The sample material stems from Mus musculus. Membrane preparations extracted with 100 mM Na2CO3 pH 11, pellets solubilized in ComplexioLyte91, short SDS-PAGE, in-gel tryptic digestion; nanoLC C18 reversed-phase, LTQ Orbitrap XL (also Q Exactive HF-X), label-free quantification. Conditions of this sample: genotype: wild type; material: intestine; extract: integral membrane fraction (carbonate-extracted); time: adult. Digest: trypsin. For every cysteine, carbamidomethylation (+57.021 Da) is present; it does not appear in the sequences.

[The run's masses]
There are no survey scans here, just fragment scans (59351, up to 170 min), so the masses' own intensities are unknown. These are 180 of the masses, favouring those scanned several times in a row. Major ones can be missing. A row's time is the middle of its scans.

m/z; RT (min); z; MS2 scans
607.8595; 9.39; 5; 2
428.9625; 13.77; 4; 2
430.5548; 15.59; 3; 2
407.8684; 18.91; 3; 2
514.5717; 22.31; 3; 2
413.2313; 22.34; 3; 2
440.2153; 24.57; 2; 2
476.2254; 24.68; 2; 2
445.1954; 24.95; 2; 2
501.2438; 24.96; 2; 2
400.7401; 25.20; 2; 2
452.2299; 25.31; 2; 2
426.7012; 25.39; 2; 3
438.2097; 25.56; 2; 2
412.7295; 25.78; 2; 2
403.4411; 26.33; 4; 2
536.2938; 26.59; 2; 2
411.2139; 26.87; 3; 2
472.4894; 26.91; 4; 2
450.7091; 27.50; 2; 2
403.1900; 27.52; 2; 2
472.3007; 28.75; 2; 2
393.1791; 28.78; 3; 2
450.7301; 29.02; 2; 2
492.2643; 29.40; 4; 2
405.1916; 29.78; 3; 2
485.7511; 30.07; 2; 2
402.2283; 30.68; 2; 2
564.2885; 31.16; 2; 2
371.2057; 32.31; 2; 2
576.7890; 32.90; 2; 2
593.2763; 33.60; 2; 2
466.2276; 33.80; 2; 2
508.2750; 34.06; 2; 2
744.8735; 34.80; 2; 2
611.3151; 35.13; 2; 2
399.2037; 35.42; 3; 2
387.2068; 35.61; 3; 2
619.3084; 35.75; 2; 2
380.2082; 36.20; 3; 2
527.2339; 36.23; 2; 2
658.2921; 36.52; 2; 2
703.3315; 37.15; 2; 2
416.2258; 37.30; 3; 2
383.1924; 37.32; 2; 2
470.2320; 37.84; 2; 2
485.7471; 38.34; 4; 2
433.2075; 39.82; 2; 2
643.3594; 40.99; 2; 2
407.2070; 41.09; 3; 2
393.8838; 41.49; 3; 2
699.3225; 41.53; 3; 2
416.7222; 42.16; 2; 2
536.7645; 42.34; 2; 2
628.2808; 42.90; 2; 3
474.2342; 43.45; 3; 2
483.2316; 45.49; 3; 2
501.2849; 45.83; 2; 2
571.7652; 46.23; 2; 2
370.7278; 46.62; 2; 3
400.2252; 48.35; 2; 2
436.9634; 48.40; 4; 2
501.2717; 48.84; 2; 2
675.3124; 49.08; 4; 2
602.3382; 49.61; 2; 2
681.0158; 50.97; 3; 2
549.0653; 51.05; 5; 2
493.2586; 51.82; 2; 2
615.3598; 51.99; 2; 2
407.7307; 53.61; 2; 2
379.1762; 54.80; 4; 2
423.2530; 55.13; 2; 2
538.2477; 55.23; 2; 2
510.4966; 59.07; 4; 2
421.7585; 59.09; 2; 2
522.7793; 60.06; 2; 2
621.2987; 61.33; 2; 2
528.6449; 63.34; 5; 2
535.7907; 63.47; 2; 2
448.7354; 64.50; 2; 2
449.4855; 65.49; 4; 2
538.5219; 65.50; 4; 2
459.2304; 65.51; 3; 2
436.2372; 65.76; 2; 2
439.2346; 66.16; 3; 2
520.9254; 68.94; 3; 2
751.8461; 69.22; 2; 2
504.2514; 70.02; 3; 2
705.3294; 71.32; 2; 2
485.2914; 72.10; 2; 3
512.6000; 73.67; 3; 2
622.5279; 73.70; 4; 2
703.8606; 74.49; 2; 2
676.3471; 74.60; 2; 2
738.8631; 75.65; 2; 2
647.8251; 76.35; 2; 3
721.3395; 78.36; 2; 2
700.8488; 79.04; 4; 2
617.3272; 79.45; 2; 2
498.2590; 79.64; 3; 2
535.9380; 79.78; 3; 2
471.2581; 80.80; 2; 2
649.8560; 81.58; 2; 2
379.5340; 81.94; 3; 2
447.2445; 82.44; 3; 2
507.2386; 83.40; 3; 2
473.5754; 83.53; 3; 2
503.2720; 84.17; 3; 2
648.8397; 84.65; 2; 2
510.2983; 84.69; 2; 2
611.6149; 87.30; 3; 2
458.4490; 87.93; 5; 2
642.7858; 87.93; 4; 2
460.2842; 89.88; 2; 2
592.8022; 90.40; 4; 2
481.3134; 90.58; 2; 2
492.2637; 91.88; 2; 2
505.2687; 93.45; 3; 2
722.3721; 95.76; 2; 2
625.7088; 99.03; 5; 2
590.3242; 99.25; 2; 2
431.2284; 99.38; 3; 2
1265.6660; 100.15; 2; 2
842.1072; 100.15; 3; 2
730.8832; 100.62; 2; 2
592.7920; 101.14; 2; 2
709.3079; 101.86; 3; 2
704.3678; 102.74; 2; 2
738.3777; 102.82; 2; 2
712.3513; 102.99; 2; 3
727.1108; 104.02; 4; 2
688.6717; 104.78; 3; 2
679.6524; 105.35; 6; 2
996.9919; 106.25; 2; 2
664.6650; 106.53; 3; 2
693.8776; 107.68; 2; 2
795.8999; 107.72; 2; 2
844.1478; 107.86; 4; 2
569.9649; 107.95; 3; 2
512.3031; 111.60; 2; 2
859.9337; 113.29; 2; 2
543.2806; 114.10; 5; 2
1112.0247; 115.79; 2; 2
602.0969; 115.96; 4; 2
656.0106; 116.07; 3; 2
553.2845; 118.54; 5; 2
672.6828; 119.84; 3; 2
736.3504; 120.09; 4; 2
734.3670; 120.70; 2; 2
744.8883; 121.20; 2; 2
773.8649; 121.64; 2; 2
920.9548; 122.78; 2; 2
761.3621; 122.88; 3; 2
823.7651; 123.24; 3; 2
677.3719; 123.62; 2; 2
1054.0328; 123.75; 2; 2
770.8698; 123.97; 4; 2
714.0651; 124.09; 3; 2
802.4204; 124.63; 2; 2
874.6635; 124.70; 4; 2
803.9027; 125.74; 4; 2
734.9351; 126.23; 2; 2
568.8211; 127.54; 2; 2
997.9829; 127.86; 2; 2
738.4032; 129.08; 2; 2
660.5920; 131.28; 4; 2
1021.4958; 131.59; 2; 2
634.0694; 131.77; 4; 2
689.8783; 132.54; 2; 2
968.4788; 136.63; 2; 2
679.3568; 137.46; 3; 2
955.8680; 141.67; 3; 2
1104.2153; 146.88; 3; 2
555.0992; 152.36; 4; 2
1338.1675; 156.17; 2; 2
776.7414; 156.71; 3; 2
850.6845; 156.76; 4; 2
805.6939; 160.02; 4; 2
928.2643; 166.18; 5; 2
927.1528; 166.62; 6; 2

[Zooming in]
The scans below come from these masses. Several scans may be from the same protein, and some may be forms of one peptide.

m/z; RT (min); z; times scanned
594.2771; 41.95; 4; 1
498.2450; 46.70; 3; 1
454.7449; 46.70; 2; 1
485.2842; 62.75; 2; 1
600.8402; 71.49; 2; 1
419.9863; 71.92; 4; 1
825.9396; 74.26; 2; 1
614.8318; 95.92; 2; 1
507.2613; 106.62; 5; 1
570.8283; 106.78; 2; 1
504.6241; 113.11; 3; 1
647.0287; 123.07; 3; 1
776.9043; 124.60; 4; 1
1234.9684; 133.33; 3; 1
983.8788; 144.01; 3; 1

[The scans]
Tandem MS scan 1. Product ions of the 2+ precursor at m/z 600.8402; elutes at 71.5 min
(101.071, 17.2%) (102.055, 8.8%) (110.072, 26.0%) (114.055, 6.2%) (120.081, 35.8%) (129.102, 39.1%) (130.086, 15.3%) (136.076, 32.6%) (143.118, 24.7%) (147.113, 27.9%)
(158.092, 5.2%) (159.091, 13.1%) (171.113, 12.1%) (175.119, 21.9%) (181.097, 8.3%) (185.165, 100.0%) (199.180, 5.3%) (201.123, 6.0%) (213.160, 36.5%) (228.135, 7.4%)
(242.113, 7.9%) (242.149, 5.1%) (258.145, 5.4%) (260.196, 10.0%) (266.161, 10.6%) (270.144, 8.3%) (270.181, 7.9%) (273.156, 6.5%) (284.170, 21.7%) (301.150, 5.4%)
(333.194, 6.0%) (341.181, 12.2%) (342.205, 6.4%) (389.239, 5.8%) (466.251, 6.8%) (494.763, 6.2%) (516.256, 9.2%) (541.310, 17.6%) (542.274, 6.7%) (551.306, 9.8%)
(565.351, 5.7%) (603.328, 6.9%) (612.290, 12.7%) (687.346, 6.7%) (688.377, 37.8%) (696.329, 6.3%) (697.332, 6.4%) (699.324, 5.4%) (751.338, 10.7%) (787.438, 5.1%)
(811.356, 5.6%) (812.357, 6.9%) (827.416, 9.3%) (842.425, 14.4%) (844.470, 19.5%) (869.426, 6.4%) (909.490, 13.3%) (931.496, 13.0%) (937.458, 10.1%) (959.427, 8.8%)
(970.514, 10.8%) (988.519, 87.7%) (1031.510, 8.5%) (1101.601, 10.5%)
Leading candidate: VLGSGVFGTVHK
Probability correct: 99%
Source protein: Receptor tyrosine-protein kinase erbB-3 (Erbb3, Q61526)
Fragment annotation: 110.072 = H immonium, 120.081 = F immonium, 129.102 = y1-H2O, 130.086 = y1-NH3, 147.113 = y1, 185.165 = a2, 201.123 = internal TV, 213.160 = b2, 258.145 = internal LGS, 266.161 = y2-H2O, 270.181 = b3, 284.170 = y2, 301.150 = internal GSGV, 466.251 = y9++, 494.763 = y10++, 541.310 = y5, 551.306 = y11++, 688.377 = y6, 787.438 = y7, 844.470 = y8, 931.496 = y9, 970.514 = y10-H2O, 988.519 = y10, 1101.601 = y11
Probable second peptide in the scan: GIGFSHGNVWK [z=2] - 171.113 = b2, 228.135 = b3, 333.194 = y2, 603.328 = y5, 827.416 = y7, 869.426 = b9, 1031.510 = y9

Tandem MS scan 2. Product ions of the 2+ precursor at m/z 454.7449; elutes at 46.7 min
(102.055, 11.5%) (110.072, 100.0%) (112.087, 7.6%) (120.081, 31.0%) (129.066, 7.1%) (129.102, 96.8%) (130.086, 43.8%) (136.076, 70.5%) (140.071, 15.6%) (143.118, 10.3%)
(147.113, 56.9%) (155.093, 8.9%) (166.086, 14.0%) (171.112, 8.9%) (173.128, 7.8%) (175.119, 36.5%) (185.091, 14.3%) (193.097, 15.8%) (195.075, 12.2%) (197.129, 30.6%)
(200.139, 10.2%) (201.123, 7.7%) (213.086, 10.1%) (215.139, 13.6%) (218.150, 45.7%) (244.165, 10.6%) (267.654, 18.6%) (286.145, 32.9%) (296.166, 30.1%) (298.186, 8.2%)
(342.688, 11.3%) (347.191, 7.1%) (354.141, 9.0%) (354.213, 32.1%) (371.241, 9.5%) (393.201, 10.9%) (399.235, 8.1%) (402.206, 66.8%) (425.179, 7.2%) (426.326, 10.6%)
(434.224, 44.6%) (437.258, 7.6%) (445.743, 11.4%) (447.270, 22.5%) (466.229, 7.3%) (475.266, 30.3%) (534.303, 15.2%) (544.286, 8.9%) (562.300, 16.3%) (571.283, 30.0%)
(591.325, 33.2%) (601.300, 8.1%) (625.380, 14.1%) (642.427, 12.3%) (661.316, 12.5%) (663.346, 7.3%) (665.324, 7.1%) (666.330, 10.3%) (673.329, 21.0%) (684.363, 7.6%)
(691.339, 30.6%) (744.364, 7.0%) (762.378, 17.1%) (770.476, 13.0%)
Leading candidate: (pyro)-QLLHSEAK
Probability correct: 99%
Source protein: Receptor tyrosine-protein kinase erbB-3 (Erbb3, Q61526)
Fragment annotation: 102.055 = E immonium, 110.072 = H immonium, 129.102 = y1-H2O, 130.086 = y1-NH3, 147.113 = y1, 197.129 = a2, 200.139 = y2-H2O, 201.123 = y2-NH3, 218.150 = y2, 286.145 = y5++, 342.688 = y6++, 347.191 = y3, 354.141 = internal HSE, 425.179 = internal HSEA, 434.224 = y4, 445.743 = precursor-H2O++, 447.270 = a4, 475.266 = b4, 534.303 = a5, 544.286 = b5-H2O, 562.300 = b5, 571.283 = y5, 663.346 = a6, 673.329 = b6-H2O, 684.363 = y6, 691.339 = b6, 744.364 = b7-H2O, 762.378 = b7

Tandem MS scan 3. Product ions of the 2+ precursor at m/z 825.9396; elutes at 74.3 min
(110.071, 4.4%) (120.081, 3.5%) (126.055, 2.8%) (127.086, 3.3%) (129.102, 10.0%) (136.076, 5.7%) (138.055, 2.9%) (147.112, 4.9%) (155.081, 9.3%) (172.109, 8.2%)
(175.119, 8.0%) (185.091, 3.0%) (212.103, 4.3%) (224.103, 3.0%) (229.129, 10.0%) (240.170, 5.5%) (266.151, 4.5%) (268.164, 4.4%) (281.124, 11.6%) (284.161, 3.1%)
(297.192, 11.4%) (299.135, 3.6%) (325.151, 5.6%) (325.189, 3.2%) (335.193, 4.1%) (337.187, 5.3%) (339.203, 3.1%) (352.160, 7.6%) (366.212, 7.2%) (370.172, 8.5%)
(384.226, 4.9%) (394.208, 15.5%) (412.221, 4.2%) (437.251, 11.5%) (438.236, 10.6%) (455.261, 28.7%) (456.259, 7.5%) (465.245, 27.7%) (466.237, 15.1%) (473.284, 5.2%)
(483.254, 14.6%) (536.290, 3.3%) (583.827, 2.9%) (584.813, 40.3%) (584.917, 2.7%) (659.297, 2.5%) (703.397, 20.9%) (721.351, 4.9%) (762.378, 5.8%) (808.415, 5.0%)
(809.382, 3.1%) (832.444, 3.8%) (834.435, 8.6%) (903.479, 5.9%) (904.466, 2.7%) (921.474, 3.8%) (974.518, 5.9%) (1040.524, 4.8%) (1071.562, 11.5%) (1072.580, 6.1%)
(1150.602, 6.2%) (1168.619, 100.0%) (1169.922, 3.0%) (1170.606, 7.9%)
Leading candidate: ASGPGIPPAAEPSALSTK
Probability correct: 99%
Source protein: Receptor tyrosine-protein kinase erbB-3 (Erbb3, Q61526)
Fragment annotation: 127.086 = internal GP-CO, 129.102 = y1-H2O, 147.112 = y1, 155.081 = internal GP, 185.091 = internal PS, 212.103 = internal GPG, 266.151 = internal PPA, 268.164 = internal PGI, 299.135 = internal SGPG, 325.189 = internal GPGI, 335.193 = y3, 337.187 = internal PPAA, 352.160 = b5-H2O, 370.172 = b5, 455.261 = a6, 465.245 = b6-H2O, 483.254 = b6, 536.290 = y11++, 584.813 = y12++, 703.397 = y7, 832.444 = y8, 903.479 = y9, 974.518 = y10, 1071.562 = y11, 1150.602 = y12-H2O, 1168.619 = y12

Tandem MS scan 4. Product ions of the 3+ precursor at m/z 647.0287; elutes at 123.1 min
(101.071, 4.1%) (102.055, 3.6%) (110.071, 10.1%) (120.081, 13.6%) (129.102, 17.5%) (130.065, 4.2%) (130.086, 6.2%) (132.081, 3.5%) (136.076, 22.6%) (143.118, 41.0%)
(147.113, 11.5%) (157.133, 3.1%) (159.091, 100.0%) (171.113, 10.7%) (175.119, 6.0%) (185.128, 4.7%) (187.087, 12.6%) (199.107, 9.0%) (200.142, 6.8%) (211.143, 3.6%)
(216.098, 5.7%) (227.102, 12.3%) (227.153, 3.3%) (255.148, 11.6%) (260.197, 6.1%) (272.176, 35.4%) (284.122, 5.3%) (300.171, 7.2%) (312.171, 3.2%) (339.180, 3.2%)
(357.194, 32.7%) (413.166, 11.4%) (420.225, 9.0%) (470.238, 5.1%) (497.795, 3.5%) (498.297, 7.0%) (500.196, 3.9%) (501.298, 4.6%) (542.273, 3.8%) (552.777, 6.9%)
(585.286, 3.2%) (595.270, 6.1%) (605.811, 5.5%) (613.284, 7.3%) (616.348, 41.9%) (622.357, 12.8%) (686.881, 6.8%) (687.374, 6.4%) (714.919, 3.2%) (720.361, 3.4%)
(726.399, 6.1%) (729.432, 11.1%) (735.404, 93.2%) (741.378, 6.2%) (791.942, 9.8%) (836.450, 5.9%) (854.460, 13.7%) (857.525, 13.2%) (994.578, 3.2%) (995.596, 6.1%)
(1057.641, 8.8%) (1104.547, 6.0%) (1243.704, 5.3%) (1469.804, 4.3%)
Leading candidate: GIWIPEGESIKIPVCIK
Probability correct: 99%
Source protein: Receptor tyrosine-protein kinase erbB-3 (Erbb3, Q61526)
Fragment annotation: 102.055 = E immonium, 129.102 = y1-H2O, 130.086 = y1-NH3, 143.118 = a2, 147.113 = y1, 159.091 = W immonium, 171.113 = b2, 199.107 = internal PE-CO, 211.143 = internal IP, 227.102 = internal PE, 260.197 = y2, 272.176 = internal IW-CO, 284.122 = internal PEG, 300.171 = internal IW, 339.180 = b3-H2O, 357.194 = b3, 413.166 = internal PEGE, 420.225 = y3, 500.196 = internal PEGES, 613.284 = internal PEGESI, 616.348 = y5, 622.357 = y11++, 686.881 = y12++, 726.399 = y13-H2O++, 729.432 = y6, 735.404 = y13++, 791.942 = y14++, 857.525 = y7, 1057.641 = y9, 1243.704 = y11, 1469.804 = y13

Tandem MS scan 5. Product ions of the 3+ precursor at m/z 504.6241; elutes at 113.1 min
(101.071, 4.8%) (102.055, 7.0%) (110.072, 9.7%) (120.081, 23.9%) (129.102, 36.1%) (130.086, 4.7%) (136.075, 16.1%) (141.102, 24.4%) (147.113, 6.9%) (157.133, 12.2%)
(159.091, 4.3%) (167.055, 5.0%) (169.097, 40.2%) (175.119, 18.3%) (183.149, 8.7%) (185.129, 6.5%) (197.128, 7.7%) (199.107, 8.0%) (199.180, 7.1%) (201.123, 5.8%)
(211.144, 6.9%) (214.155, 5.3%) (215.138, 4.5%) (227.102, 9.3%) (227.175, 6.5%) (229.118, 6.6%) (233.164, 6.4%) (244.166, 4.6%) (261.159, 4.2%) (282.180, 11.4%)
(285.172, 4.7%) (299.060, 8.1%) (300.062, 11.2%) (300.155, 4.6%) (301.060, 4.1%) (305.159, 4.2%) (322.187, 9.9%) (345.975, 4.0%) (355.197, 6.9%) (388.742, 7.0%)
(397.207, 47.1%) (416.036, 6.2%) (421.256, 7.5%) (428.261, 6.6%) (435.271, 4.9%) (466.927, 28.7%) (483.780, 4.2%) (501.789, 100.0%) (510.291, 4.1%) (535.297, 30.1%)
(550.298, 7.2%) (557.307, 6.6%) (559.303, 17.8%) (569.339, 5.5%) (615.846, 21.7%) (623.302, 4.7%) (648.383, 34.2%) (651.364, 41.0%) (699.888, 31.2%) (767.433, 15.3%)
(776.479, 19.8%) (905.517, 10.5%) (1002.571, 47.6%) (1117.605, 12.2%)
Leading candidate: IPALDPEKLNVFR
Probability correct: 99%
Source protein: Receptor tyrosine-protein kinase erbB-3 (Erbb3, Q61526)
Fragment annotation: 102.055 = E immonium, 120.081 = F immonium, 141.102 = internal PA-CO, 157.133 = internal AL-CO, 169.097 = internal PA, 175.119 = y1, 183.149 = a2, 185.129 = internal AL, 199.107 = internal PE-CO, 201.123 = internal LD-CO, 211.144 = b2, 227.102 = internal PE, 229.118 = internal LD, 282.180 = b3, 300.155 = internal ALD, 305.159 = y2-NH3, 322.187 = y2, 355.197 = internal PEK, 388.742 = y6++, 397.207 = internal PALD, 421.256 = y3, 466.927 = y12+++, 501.789 = y8++, 510.291 = b5, 535.297 = y4, 550.298 = y9-H2O++, 559.303 = y9++, 615.846 = y10++, 623.302 = internal PALDPE, 648.383 = y5, 651.364 = y11++, 699.888 = y12++, 776.479 = y6, 905.517 = y7, 1002.571 = y8, 1117.605 = y9

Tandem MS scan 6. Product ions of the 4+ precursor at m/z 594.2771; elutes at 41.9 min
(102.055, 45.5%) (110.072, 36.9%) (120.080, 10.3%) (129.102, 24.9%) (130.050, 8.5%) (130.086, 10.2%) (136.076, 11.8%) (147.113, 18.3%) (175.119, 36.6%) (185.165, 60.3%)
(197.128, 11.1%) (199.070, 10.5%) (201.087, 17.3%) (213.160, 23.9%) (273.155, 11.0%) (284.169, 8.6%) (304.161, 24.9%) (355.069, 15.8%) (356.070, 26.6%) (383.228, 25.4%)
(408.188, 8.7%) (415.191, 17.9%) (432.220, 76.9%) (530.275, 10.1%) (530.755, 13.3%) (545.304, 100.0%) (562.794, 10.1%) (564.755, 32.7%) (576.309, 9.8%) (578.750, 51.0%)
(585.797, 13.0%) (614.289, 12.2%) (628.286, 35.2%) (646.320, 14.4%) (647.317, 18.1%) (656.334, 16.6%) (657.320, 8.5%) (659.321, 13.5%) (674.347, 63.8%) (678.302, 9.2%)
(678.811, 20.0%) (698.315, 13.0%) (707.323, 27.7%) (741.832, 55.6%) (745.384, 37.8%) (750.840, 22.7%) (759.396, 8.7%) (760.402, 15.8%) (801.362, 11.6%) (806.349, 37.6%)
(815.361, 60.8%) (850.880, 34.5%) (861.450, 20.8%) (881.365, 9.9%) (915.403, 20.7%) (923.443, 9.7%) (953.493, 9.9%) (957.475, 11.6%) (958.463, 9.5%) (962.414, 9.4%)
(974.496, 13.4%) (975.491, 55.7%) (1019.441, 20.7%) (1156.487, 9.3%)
Leading candidate: GRQTSESSEGHVTGSEAELQER
Probability correct: 99%
Source protein: Receptor tyrosine-protein kinase erbB-3 (Erbb3, Q61526)
Fragment annotation: 102.055 = E immonium, 110.072 = H immonium, 175.119 = y1, 201.087 = internal EA, 273.155 = y4++, 304.161 = y2, 408.188 = b8-H2O++, 415.191 = y3-NH3, 432.220 = y3, 530.275 = b5, 545.304 = y4, 578.750 = b11++, 628.286 = b12++, 656.334 = y5-H2O, 657.320 = y5-NH3, 659.321 = b6, 674.347 = y5, 678.302 = y19+++, 678.811 = b13++, 698.315 = b14-H2O++, 707.323 = b14++, 741.832 = b15-H2O++, 745.384 = y6, 750.840 = b15++, 806.349 = b16-H2O++, 815.361 = b16++, 850.880 = b17++, 915.403 = b18++, 962.414 = b9, 1019.441 = b10, 1156.487 = b11

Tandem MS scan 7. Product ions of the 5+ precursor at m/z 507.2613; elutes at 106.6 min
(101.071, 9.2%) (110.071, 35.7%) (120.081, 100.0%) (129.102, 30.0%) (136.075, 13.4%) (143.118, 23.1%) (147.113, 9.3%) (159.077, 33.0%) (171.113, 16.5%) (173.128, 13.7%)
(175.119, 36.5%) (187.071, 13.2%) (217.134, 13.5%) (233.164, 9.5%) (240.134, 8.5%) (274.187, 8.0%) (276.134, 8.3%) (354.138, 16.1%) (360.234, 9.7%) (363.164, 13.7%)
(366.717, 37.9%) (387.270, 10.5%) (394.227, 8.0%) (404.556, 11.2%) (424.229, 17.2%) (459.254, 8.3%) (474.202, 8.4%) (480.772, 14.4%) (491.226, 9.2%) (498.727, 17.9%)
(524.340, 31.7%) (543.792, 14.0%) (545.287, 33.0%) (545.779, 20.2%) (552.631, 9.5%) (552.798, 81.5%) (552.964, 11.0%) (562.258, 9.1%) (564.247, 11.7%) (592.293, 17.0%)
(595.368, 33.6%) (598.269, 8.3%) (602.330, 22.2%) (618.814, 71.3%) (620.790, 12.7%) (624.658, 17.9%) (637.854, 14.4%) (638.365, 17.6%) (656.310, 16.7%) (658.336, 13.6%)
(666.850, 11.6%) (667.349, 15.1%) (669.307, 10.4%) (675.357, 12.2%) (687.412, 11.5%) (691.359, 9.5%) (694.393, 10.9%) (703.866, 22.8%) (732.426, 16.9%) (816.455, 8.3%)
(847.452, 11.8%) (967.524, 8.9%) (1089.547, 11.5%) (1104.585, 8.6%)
Leading candidate: QSFQAVTDHMLAVGSLDHAHIVR
Probability correct: 99%
Source protein: Receptor tyrosine-protein kinase erbB-3 (Erbb3, Q61526)
Fragment annotation: 101.071 = a1, 110.071 = H immonium, 120.081 = F immonium, 143.118 = internal AV-CO, 171.113 = internal AV, 175.119 = y1, 274.187 = y2, 276.134 = internal FQ, 354.138 = internal TDH, 363.164 = b3, 366.717 = y6++, 387.270 = y3, 424.229 = y7++, 474.202 = b4-NH3, 480.772 = y8++, 491.226 = b4, 498.727 = b9-H2O++, 543.792 = y10-H2O++, 552.631 = y15+++, 552.798 = y10++, 552.964 = y15+++ isotope, 562.258 = b5, 564.247 = b10-H2O++, 595.368 = y5, 602.330 = y11++, 620.790 = b11-H2O++, 624.658 = y17+++, 637.854 = y12++, 656.310 = b12-H2O++, 694.393 = y13++, 732.426 = y6, 847.452 = y7, 1104.585 = y10

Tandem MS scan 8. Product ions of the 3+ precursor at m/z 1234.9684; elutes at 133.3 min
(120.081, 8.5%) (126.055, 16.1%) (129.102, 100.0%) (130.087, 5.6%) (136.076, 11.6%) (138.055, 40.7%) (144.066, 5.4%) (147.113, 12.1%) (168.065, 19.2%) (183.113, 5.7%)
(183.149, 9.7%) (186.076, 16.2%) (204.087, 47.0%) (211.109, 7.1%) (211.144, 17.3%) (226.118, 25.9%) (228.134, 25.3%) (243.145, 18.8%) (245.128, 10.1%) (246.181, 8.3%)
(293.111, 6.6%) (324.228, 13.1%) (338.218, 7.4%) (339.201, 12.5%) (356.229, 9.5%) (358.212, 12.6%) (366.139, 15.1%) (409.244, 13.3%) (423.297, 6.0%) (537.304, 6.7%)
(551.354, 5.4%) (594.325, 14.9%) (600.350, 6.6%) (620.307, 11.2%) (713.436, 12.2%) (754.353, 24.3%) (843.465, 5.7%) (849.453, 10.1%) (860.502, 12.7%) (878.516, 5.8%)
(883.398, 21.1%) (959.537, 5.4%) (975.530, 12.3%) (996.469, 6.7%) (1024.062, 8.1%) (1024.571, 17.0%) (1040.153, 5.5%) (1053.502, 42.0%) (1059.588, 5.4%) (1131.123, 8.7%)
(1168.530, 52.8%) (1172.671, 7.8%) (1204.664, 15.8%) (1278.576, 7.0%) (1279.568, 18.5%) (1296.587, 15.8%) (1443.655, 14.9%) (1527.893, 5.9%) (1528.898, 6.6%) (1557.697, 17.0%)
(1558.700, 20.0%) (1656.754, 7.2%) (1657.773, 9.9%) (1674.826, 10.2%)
Leading candidate: not identified

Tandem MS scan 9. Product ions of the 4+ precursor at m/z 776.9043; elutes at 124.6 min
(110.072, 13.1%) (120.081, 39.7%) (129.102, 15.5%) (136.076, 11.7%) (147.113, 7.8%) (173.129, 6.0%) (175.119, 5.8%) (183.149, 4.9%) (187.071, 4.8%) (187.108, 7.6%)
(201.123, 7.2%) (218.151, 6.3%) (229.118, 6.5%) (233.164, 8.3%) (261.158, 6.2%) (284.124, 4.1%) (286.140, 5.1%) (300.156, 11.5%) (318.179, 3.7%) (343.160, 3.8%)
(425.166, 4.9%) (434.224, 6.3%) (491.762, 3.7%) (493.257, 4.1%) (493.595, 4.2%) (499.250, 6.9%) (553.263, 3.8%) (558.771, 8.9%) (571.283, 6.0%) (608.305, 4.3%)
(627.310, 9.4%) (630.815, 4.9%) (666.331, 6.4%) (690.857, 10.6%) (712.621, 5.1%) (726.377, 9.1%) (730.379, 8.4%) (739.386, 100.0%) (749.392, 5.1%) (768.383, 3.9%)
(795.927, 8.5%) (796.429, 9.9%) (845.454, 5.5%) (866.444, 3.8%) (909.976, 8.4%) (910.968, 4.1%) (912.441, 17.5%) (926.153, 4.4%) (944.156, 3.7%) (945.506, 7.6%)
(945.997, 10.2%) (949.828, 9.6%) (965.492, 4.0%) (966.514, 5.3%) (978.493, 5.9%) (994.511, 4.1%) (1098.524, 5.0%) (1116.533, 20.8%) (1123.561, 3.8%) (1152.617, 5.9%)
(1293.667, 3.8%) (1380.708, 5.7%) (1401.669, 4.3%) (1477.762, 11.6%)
Relative to scan 2, this peptide measures about 2196.11 Da heavier. The peaks in common include that scan's y1, y2, y4 and y5.
Leading candidate: SPSQVQVADFGVADLLPPDDKQLLHSEAK
Probability correct: 98%
Source protein: Receptor tyrosine-protein kinase erbB-3 (Erbb3, Q61526)
Fragment annotation: 110.072 = H immonium, 120.081 = F immonium, 129.102 = y1-H2O, 147.113 = y1, 187.071 = internal AD, 201.123 = y2-NH3, 218.151 = y2, 229.118 = internal DL, 286.140 = internal VAD, 300.156 = internal ADL, 343.160 = internal GVAD, 425.166 = internal PPDD, 434.224 = y4, 493.257 = y13+++, 493.595 = y13+++ isotope, 499.250 = b5, 553.263 = internal PPDDK, 571.283 = y5, 627.310 = b6, 690.857 = y12++, 726.377 = b7, 730.379 = y13-H2O++, 739.386 = y13++, 795.927 = y14++, 796.429 = y14++ isotope, 909.976 = y16++, 912.441 = b9, 945.506 = y17++, 1098.524 = b11-H2O, 1116.533 = b11, 1380.708 = y12, 1401.669 = b14, 1477.762 = y13

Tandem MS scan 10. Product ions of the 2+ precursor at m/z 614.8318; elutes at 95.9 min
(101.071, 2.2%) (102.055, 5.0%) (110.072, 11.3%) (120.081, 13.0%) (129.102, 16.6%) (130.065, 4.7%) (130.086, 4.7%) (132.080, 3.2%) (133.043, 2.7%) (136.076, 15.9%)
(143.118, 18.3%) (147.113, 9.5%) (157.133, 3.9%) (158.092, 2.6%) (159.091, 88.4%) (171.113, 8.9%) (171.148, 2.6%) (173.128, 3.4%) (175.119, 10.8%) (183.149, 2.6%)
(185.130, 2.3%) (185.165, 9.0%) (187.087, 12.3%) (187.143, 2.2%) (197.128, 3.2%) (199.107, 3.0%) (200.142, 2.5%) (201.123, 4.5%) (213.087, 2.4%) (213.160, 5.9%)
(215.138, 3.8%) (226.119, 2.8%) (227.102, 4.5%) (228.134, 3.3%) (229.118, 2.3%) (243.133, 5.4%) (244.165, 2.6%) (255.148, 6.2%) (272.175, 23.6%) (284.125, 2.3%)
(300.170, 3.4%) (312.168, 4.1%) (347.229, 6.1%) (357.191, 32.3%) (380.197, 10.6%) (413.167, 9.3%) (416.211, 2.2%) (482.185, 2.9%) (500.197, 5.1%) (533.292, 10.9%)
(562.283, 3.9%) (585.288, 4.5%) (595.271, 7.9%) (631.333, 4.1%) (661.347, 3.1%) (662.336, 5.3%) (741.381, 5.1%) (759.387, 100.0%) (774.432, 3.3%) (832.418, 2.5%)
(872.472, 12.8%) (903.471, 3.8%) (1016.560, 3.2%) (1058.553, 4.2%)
Relative to scan 4, this peptide measures about 710.42 Da lighter. The peaks in common include that scan's b2, b3 and y1. Moved by the same mass, divided by the ion's charge: scan 4's y9 to 347.229 (y3 here), y11 to 533.292 (y5 here), y13 to 759.387 (y7 here), y13++ to 380.197 (y7++ here).
Leading candidate: GIWIPEGESIK
Probability correct: 99%
Source protein: Receptor tyrosine-protein kinase erbB-3 (Erbb3, Q61526)
Fragment annotation: 102.055 = E immonium, 129.102 = y1-H2O, 130.086 = y1-NH3, 143.118 = a2, 147.113 = y1, 159.091 = W immonium, 171.113 = b2, 173.128 = internal SI-CO, 199.107 = internal PE-CO, 201.123 = internal SI, 227.102 = internal PE, 272.175 = internal IW-CO, 284.125 = internal PEG, 300.170 = internal IW, 347.229 = y3, 357.191 = b3, 380.197 = y7++, 413.167 = internal PEGE, 500.197 = internal PEGES, 533.292 = y5, 662.336 = y6, 741.381 = y7-H2O, 759.387 = y7, 872.472 = y8, 1058.553 = y9

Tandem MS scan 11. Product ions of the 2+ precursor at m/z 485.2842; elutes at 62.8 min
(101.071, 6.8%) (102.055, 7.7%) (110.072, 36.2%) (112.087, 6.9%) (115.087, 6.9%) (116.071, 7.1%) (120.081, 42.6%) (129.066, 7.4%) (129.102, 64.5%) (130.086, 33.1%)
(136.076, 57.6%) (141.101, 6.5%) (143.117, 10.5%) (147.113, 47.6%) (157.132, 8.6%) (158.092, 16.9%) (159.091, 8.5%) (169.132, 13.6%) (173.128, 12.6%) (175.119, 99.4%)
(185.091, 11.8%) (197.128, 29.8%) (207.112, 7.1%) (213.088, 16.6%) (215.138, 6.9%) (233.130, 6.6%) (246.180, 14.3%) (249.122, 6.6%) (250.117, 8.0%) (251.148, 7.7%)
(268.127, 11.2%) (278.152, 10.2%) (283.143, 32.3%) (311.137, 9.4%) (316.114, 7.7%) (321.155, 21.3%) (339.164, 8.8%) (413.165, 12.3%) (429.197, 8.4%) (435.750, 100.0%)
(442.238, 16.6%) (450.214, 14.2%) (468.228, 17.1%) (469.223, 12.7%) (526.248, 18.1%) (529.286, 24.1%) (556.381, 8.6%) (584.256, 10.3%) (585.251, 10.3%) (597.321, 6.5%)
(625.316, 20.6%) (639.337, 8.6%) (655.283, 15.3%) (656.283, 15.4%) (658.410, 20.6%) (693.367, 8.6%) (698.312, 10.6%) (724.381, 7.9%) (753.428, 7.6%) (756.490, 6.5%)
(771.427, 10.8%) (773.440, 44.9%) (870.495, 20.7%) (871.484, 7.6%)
Leading candidate: VPDAEIVVK
Probability correct: 99%
Source protein: Receptor tyrosine-protein kinase erbB-3 (Erbb3, Q61526)
Fragment annotation: 102.055 = E immonium, 129.102 = y1-H2O, 130.086 = y1-NH3, 147.113 = y1, 169.132 = a2, 197.128 = b2, 246.180 = y2, 316.114 = internal DAE, 413.165 = internal PDAE, 429.197 = internal DAEI, 435.750 = y8++, 526.248 = internal PDAEI, 597.321 = a6, 625.316 = b6, 658.410 = y6, 724.381 = b7, 773.440 = y7, 870.495 = y8

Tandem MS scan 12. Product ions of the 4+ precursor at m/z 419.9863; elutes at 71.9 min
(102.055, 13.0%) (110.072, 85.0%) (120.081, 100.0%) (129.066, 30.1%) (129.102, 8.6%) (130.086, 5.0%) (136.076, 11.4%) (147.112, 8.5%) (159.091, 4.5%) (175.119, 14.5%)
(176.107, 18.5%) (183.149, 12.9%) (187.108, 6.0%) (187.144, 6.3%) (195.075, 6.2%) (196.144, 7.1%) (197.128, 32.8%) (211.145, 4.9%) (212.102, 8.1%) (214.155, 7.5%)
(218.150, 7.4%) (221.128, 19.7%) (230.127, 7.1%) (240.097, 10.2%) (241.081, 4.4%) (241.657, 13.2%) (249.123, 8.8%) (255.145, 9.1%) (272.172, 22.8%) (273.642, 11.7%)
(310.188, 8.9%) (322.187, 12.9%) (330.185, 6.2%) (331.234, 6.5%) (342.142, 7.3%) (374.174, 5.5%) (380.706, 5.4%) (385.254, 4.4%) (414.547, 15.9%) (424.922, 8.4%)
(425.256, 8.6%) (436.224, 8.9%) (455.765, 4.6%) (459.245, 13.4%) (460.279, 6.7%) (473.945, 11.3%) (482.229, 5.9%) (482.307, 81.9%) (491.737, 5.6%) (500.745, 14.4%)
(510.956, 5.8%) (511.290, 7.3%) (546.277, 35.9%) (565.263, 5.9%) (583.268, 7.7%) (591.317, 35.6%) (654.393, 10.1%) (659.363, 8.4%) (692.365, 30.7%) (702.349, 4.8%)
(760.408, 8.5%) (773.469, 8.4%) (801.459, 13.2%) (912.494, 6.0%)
Leading candidate: EQFSRPISLHPIPR
Probability correct: 99%
Source protein: Receptor tyrosine-protein kinase erbB-3 (Erbb3, Q61526)
Fragment annotation: 102.055 = a1, 110.072 = H immonium, 120.081 = F immonium, 175.119 = y1, 183.149 = internal PI-CO, 211.145 = internal PI, 240.097 = b2-H2O, 241.081 = b2-NH3, 241.657 = y4++, 255.145 = y2-NH3, 272.172 = y2, 310.188 = y5++, 385.254 = y3, 424.922 = y11+++, 425.256 = y11+++ isotope, 473.945 = y12+++, 482.307 = y4
Probable second peptide in the scan: QIEETLSHFR [z=3] - 322.187 = y2, 459.245 = y3, 546.277 = y4, 659.363 = y5, 760.408 = y6

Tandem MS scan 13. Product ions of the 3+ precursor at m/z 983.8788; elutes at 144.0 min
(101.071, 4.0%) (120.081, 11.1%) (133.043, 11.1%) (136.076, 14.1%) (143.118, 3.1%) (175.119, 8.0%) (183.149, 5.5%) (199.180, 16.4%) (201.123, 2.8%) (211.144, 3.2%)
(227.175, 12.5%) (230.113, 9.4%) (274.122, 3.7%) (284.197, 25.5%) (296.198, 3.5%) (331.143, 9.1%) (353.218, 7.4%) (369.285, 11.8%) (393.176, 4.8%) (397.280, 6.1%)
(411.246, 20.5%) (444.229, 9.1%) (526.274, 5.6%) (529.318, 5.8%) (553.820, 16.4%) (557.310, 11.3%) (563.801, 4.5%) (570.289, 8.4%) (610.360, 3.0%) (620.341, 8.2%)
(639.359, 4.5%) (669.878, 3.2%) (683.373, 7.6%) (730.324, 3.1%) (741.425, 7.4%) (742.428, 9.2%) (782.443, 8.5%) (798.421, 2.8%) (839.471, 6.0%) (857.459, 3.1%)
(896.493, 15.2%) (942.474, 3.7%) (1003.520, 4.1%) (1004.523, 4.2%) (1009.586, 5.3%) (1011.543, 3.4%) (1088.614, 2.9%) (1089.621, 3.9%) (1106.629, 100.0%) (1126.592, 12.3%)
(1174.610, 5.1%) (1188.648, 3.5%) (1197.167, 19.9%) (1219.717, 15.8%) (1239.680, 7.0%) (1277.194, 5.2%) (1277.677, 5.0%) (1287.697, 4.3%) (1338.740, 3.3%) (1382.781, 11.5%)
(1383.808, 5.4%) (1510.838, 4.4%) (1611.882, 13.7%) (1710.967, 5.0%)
Leading candidate: LLGLCPGSSLQLVTQYLPLGSLLDHVR
Probability correct: 99%
Source protein: Receptor tyrosine-protein kinase erbB-3 (Erbb3, Q61526)
Fragment annotation: 101.071 = Q immonium, 133.043 = C(cam) immonium, 136.076 = Y immonium, 175.119 = y1, 183.149 = internal LP-CO, 199.180 = a2, 201.123 = internal SL, 211.144 = internal LP, 227.175 = b2, 230.113 = internal TQ, 274.122 = internal LC, 284.197 = b3, 331.143 = internal GLC, 369.285 = a4, 393.176 = internal TQY, 397.280 = b4, 411.246 = y3, 444.229 = internal LGLC, 526.274 = y4, 529.318 = a5, 553.820 = y10++, 557.310 = b5, 570.289 = internal PGSSLQ, 610.360 = y11++, 639.359 = y5, 683.373 = y12-NH3++, 798.421 = b8, 839.471 = y7, 896.493 = y8, 1009.586 = y9, 1088.614 = y10-H2O, 1089.621 = y10-NH3, 1106.629 = y10, 1126.592 = b11, 1188.648 = y22-NH3++, 1197.167 = y22++, 1219.717 = y11, 1239.680 = b12, 1277.194 = y23++, 1338.740 = b13, 1382.781 = y12, 1510.838 = y13, 1611.882 = y14, 1710.967 = y15

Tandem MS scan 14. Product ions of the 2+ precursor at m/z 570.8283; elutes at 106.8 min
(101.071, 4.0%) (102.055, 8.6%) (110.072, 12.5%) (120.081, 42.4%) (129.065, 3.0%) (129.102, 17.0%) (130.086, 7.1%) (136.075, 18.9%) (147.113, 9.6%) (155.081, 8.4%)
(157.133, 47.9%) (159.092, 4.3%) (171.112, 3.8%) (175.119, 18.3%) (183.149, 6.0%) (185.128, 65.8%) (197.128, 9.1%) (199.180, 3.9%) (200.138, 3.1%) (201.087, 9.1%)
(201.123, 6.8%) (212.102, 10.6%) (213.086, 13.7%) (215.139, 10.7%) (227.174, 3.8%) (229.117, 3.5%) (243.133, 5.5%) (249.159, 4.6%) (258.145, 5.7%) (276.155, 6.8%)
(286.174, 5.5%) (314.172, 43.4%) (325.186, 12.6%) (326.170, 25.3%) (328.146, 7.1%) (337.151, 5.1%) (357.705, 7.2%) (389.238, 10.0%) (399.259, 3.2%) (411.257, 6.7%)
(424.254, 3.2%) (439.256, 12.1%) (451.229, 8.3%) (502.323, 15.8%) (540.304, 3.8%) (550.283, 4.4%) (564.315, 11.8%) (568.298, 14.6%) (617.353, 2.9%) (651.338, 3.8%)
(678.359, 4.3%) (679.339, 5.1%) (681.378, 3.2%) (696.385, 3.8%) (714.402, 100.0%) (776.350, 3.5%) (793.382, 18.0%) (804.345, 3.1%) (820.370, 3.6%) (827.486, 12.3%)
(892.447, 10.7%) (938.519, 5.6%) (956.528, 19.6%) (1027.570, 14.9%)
Leading candidate: LAEIPDLLEK
Probability correct: 99%
Source protein: Receptor tyrosine-protein kinase erbB-3 (Erbb3, Q61526)
Fragment annotation: 102.055 = E immonium, 129.102 = y1-H2O, 130.086 = y1-NH3, 147.113 = y1, 157.133 = a2, 185.128 = b2, 199.180 = internal LL-CO, 201.087 = internal AE, 201.123 = internal DL-CO, 213.086 = internal PD, 215.139 = internal EI-CO, 227.174 = internal LL, 229.117 = internal DL, 243.133 = internal EI, 258.145 = y2-H2O, 276.155 = y2, 286.174 = a3, 314.172 = b3, 326.170 = internal IPD, 357.705 = y6++, 389.238 = y3, 439.256 = internal IPDL, 502.323 = y4, 568.298 = internal PDLLE, 617.353 = y5, 714.402 = y6, 827.486 = y7, 938.519 = y8-H2O, 956.528 = y8, 1027.570 = y9

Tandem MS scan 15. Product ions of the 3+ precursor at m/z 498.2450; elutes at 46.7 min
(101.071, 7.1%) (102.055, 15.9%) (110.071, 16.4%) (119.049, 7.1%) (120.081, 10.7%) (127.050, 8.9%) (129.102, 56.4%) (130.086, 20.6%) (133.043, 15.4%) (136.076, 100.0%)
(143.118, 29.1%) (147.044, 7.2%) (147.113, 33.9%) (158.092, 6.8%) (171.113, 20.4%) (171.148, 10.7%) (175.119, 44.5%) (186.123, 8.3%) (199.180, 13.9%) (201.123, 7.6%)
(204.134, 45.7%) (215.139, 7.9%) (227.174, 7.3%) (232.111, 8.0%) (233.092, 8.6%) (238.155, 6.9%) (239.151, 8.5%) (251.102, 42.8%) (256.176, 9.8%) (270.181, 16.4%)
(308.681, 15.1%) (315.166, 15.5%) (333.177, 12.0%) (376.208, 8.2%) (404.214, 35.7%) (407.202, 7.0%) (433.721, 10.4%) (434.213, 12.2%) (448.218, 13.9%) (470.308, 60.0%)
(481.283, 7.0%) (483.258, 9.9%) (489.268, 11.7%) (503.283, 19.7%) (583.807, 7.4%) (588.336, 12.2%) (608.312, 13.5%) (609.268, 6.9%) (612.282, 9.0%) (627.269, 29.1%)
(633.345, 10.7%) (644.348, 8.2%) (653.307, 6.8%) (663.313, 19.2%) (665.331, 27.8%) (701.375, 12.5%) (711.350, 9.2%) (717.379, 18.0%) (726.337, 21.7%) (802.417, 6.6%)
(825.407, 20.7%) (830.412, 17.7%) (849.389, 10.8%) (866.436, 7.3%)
Leading candidate: YNRPLGECVAEGK
Probability correct: 99%
Source protein: Receptor tyrosine-protein kinase erbB-3 (Erbb3, Q61526)
Fragment annotation: 102.055 = E immonium, 129.102 = y1-H2O, 130.086 = y1-NH3, 133.043 = C(cam) immonium, 136.076 = Y immonium, 147.113 = y1, 186.123 = y2-H2O, 204.134 = y2, 315.166 = y3-H2O, 333.177 = y3, 404.214 = y4, 407.202 = b7-NH3++, 434.213 = b3, 503.283 = y5, 608.312 = y11++, 644.348 = b5, 663.313 = y6, 665.331 = y12++, 701.375 = b6, 802.417 = a7, 830.412 = b7

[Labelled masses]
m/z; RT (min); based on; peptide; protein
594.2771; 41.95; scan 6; GRQTSESSEGHVTGSEAELQER; Erbb3
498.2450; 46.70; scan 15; YNRPLGECVAEGK; Erbb3
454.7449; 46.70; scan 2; (pyro)-QLLHSEAK; Erbb3
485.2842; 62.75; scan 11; VPDAEIVVK; Erbb3
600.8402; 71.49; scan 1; VLGSGVFGTVHK; Erbb3
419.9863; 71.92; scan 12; EQFSRPISLHPIPR; Erbb3
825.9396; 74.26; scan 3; ASGPGIPPAAEPSALSTK; Erbb3
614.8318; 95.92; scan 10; GIWIPEGESIK; Erbb3
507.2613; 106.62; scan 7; QSFQAVTDHMLAVGSLDHAHIVR; Erbb3
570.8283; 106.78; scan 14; LAEIPDLLEK; Erbb3
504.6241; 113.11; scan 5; IPALDPEKLNVFR; Erbb3
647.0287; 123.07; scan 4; GIWIPEGESIKIPVCIK; Erbb3
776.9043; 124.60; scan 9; SPSQVQVADFGVADLLPPDDKQLLHSEAK; Erbb3
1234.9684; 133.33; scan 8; not assigned; -
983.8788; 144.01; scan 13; LLGLCPGSSLQLVTQYLPLGSLLDHVR; Erbb3

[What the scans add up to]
- Scans 1, 2, 3, 4, 5, 6, 7, 9, 10, 11, 12, 13, 14 and 15: 14 peptides of Receptor tyrosine-protein kinase erbB-3 (Erbb3, Q61526). These scans cover residues 169-177, 376-388, 486-498, 712-740, 749-798, 842-870, 915-924, 979-996 and 1073-1108 of its 1339 residues.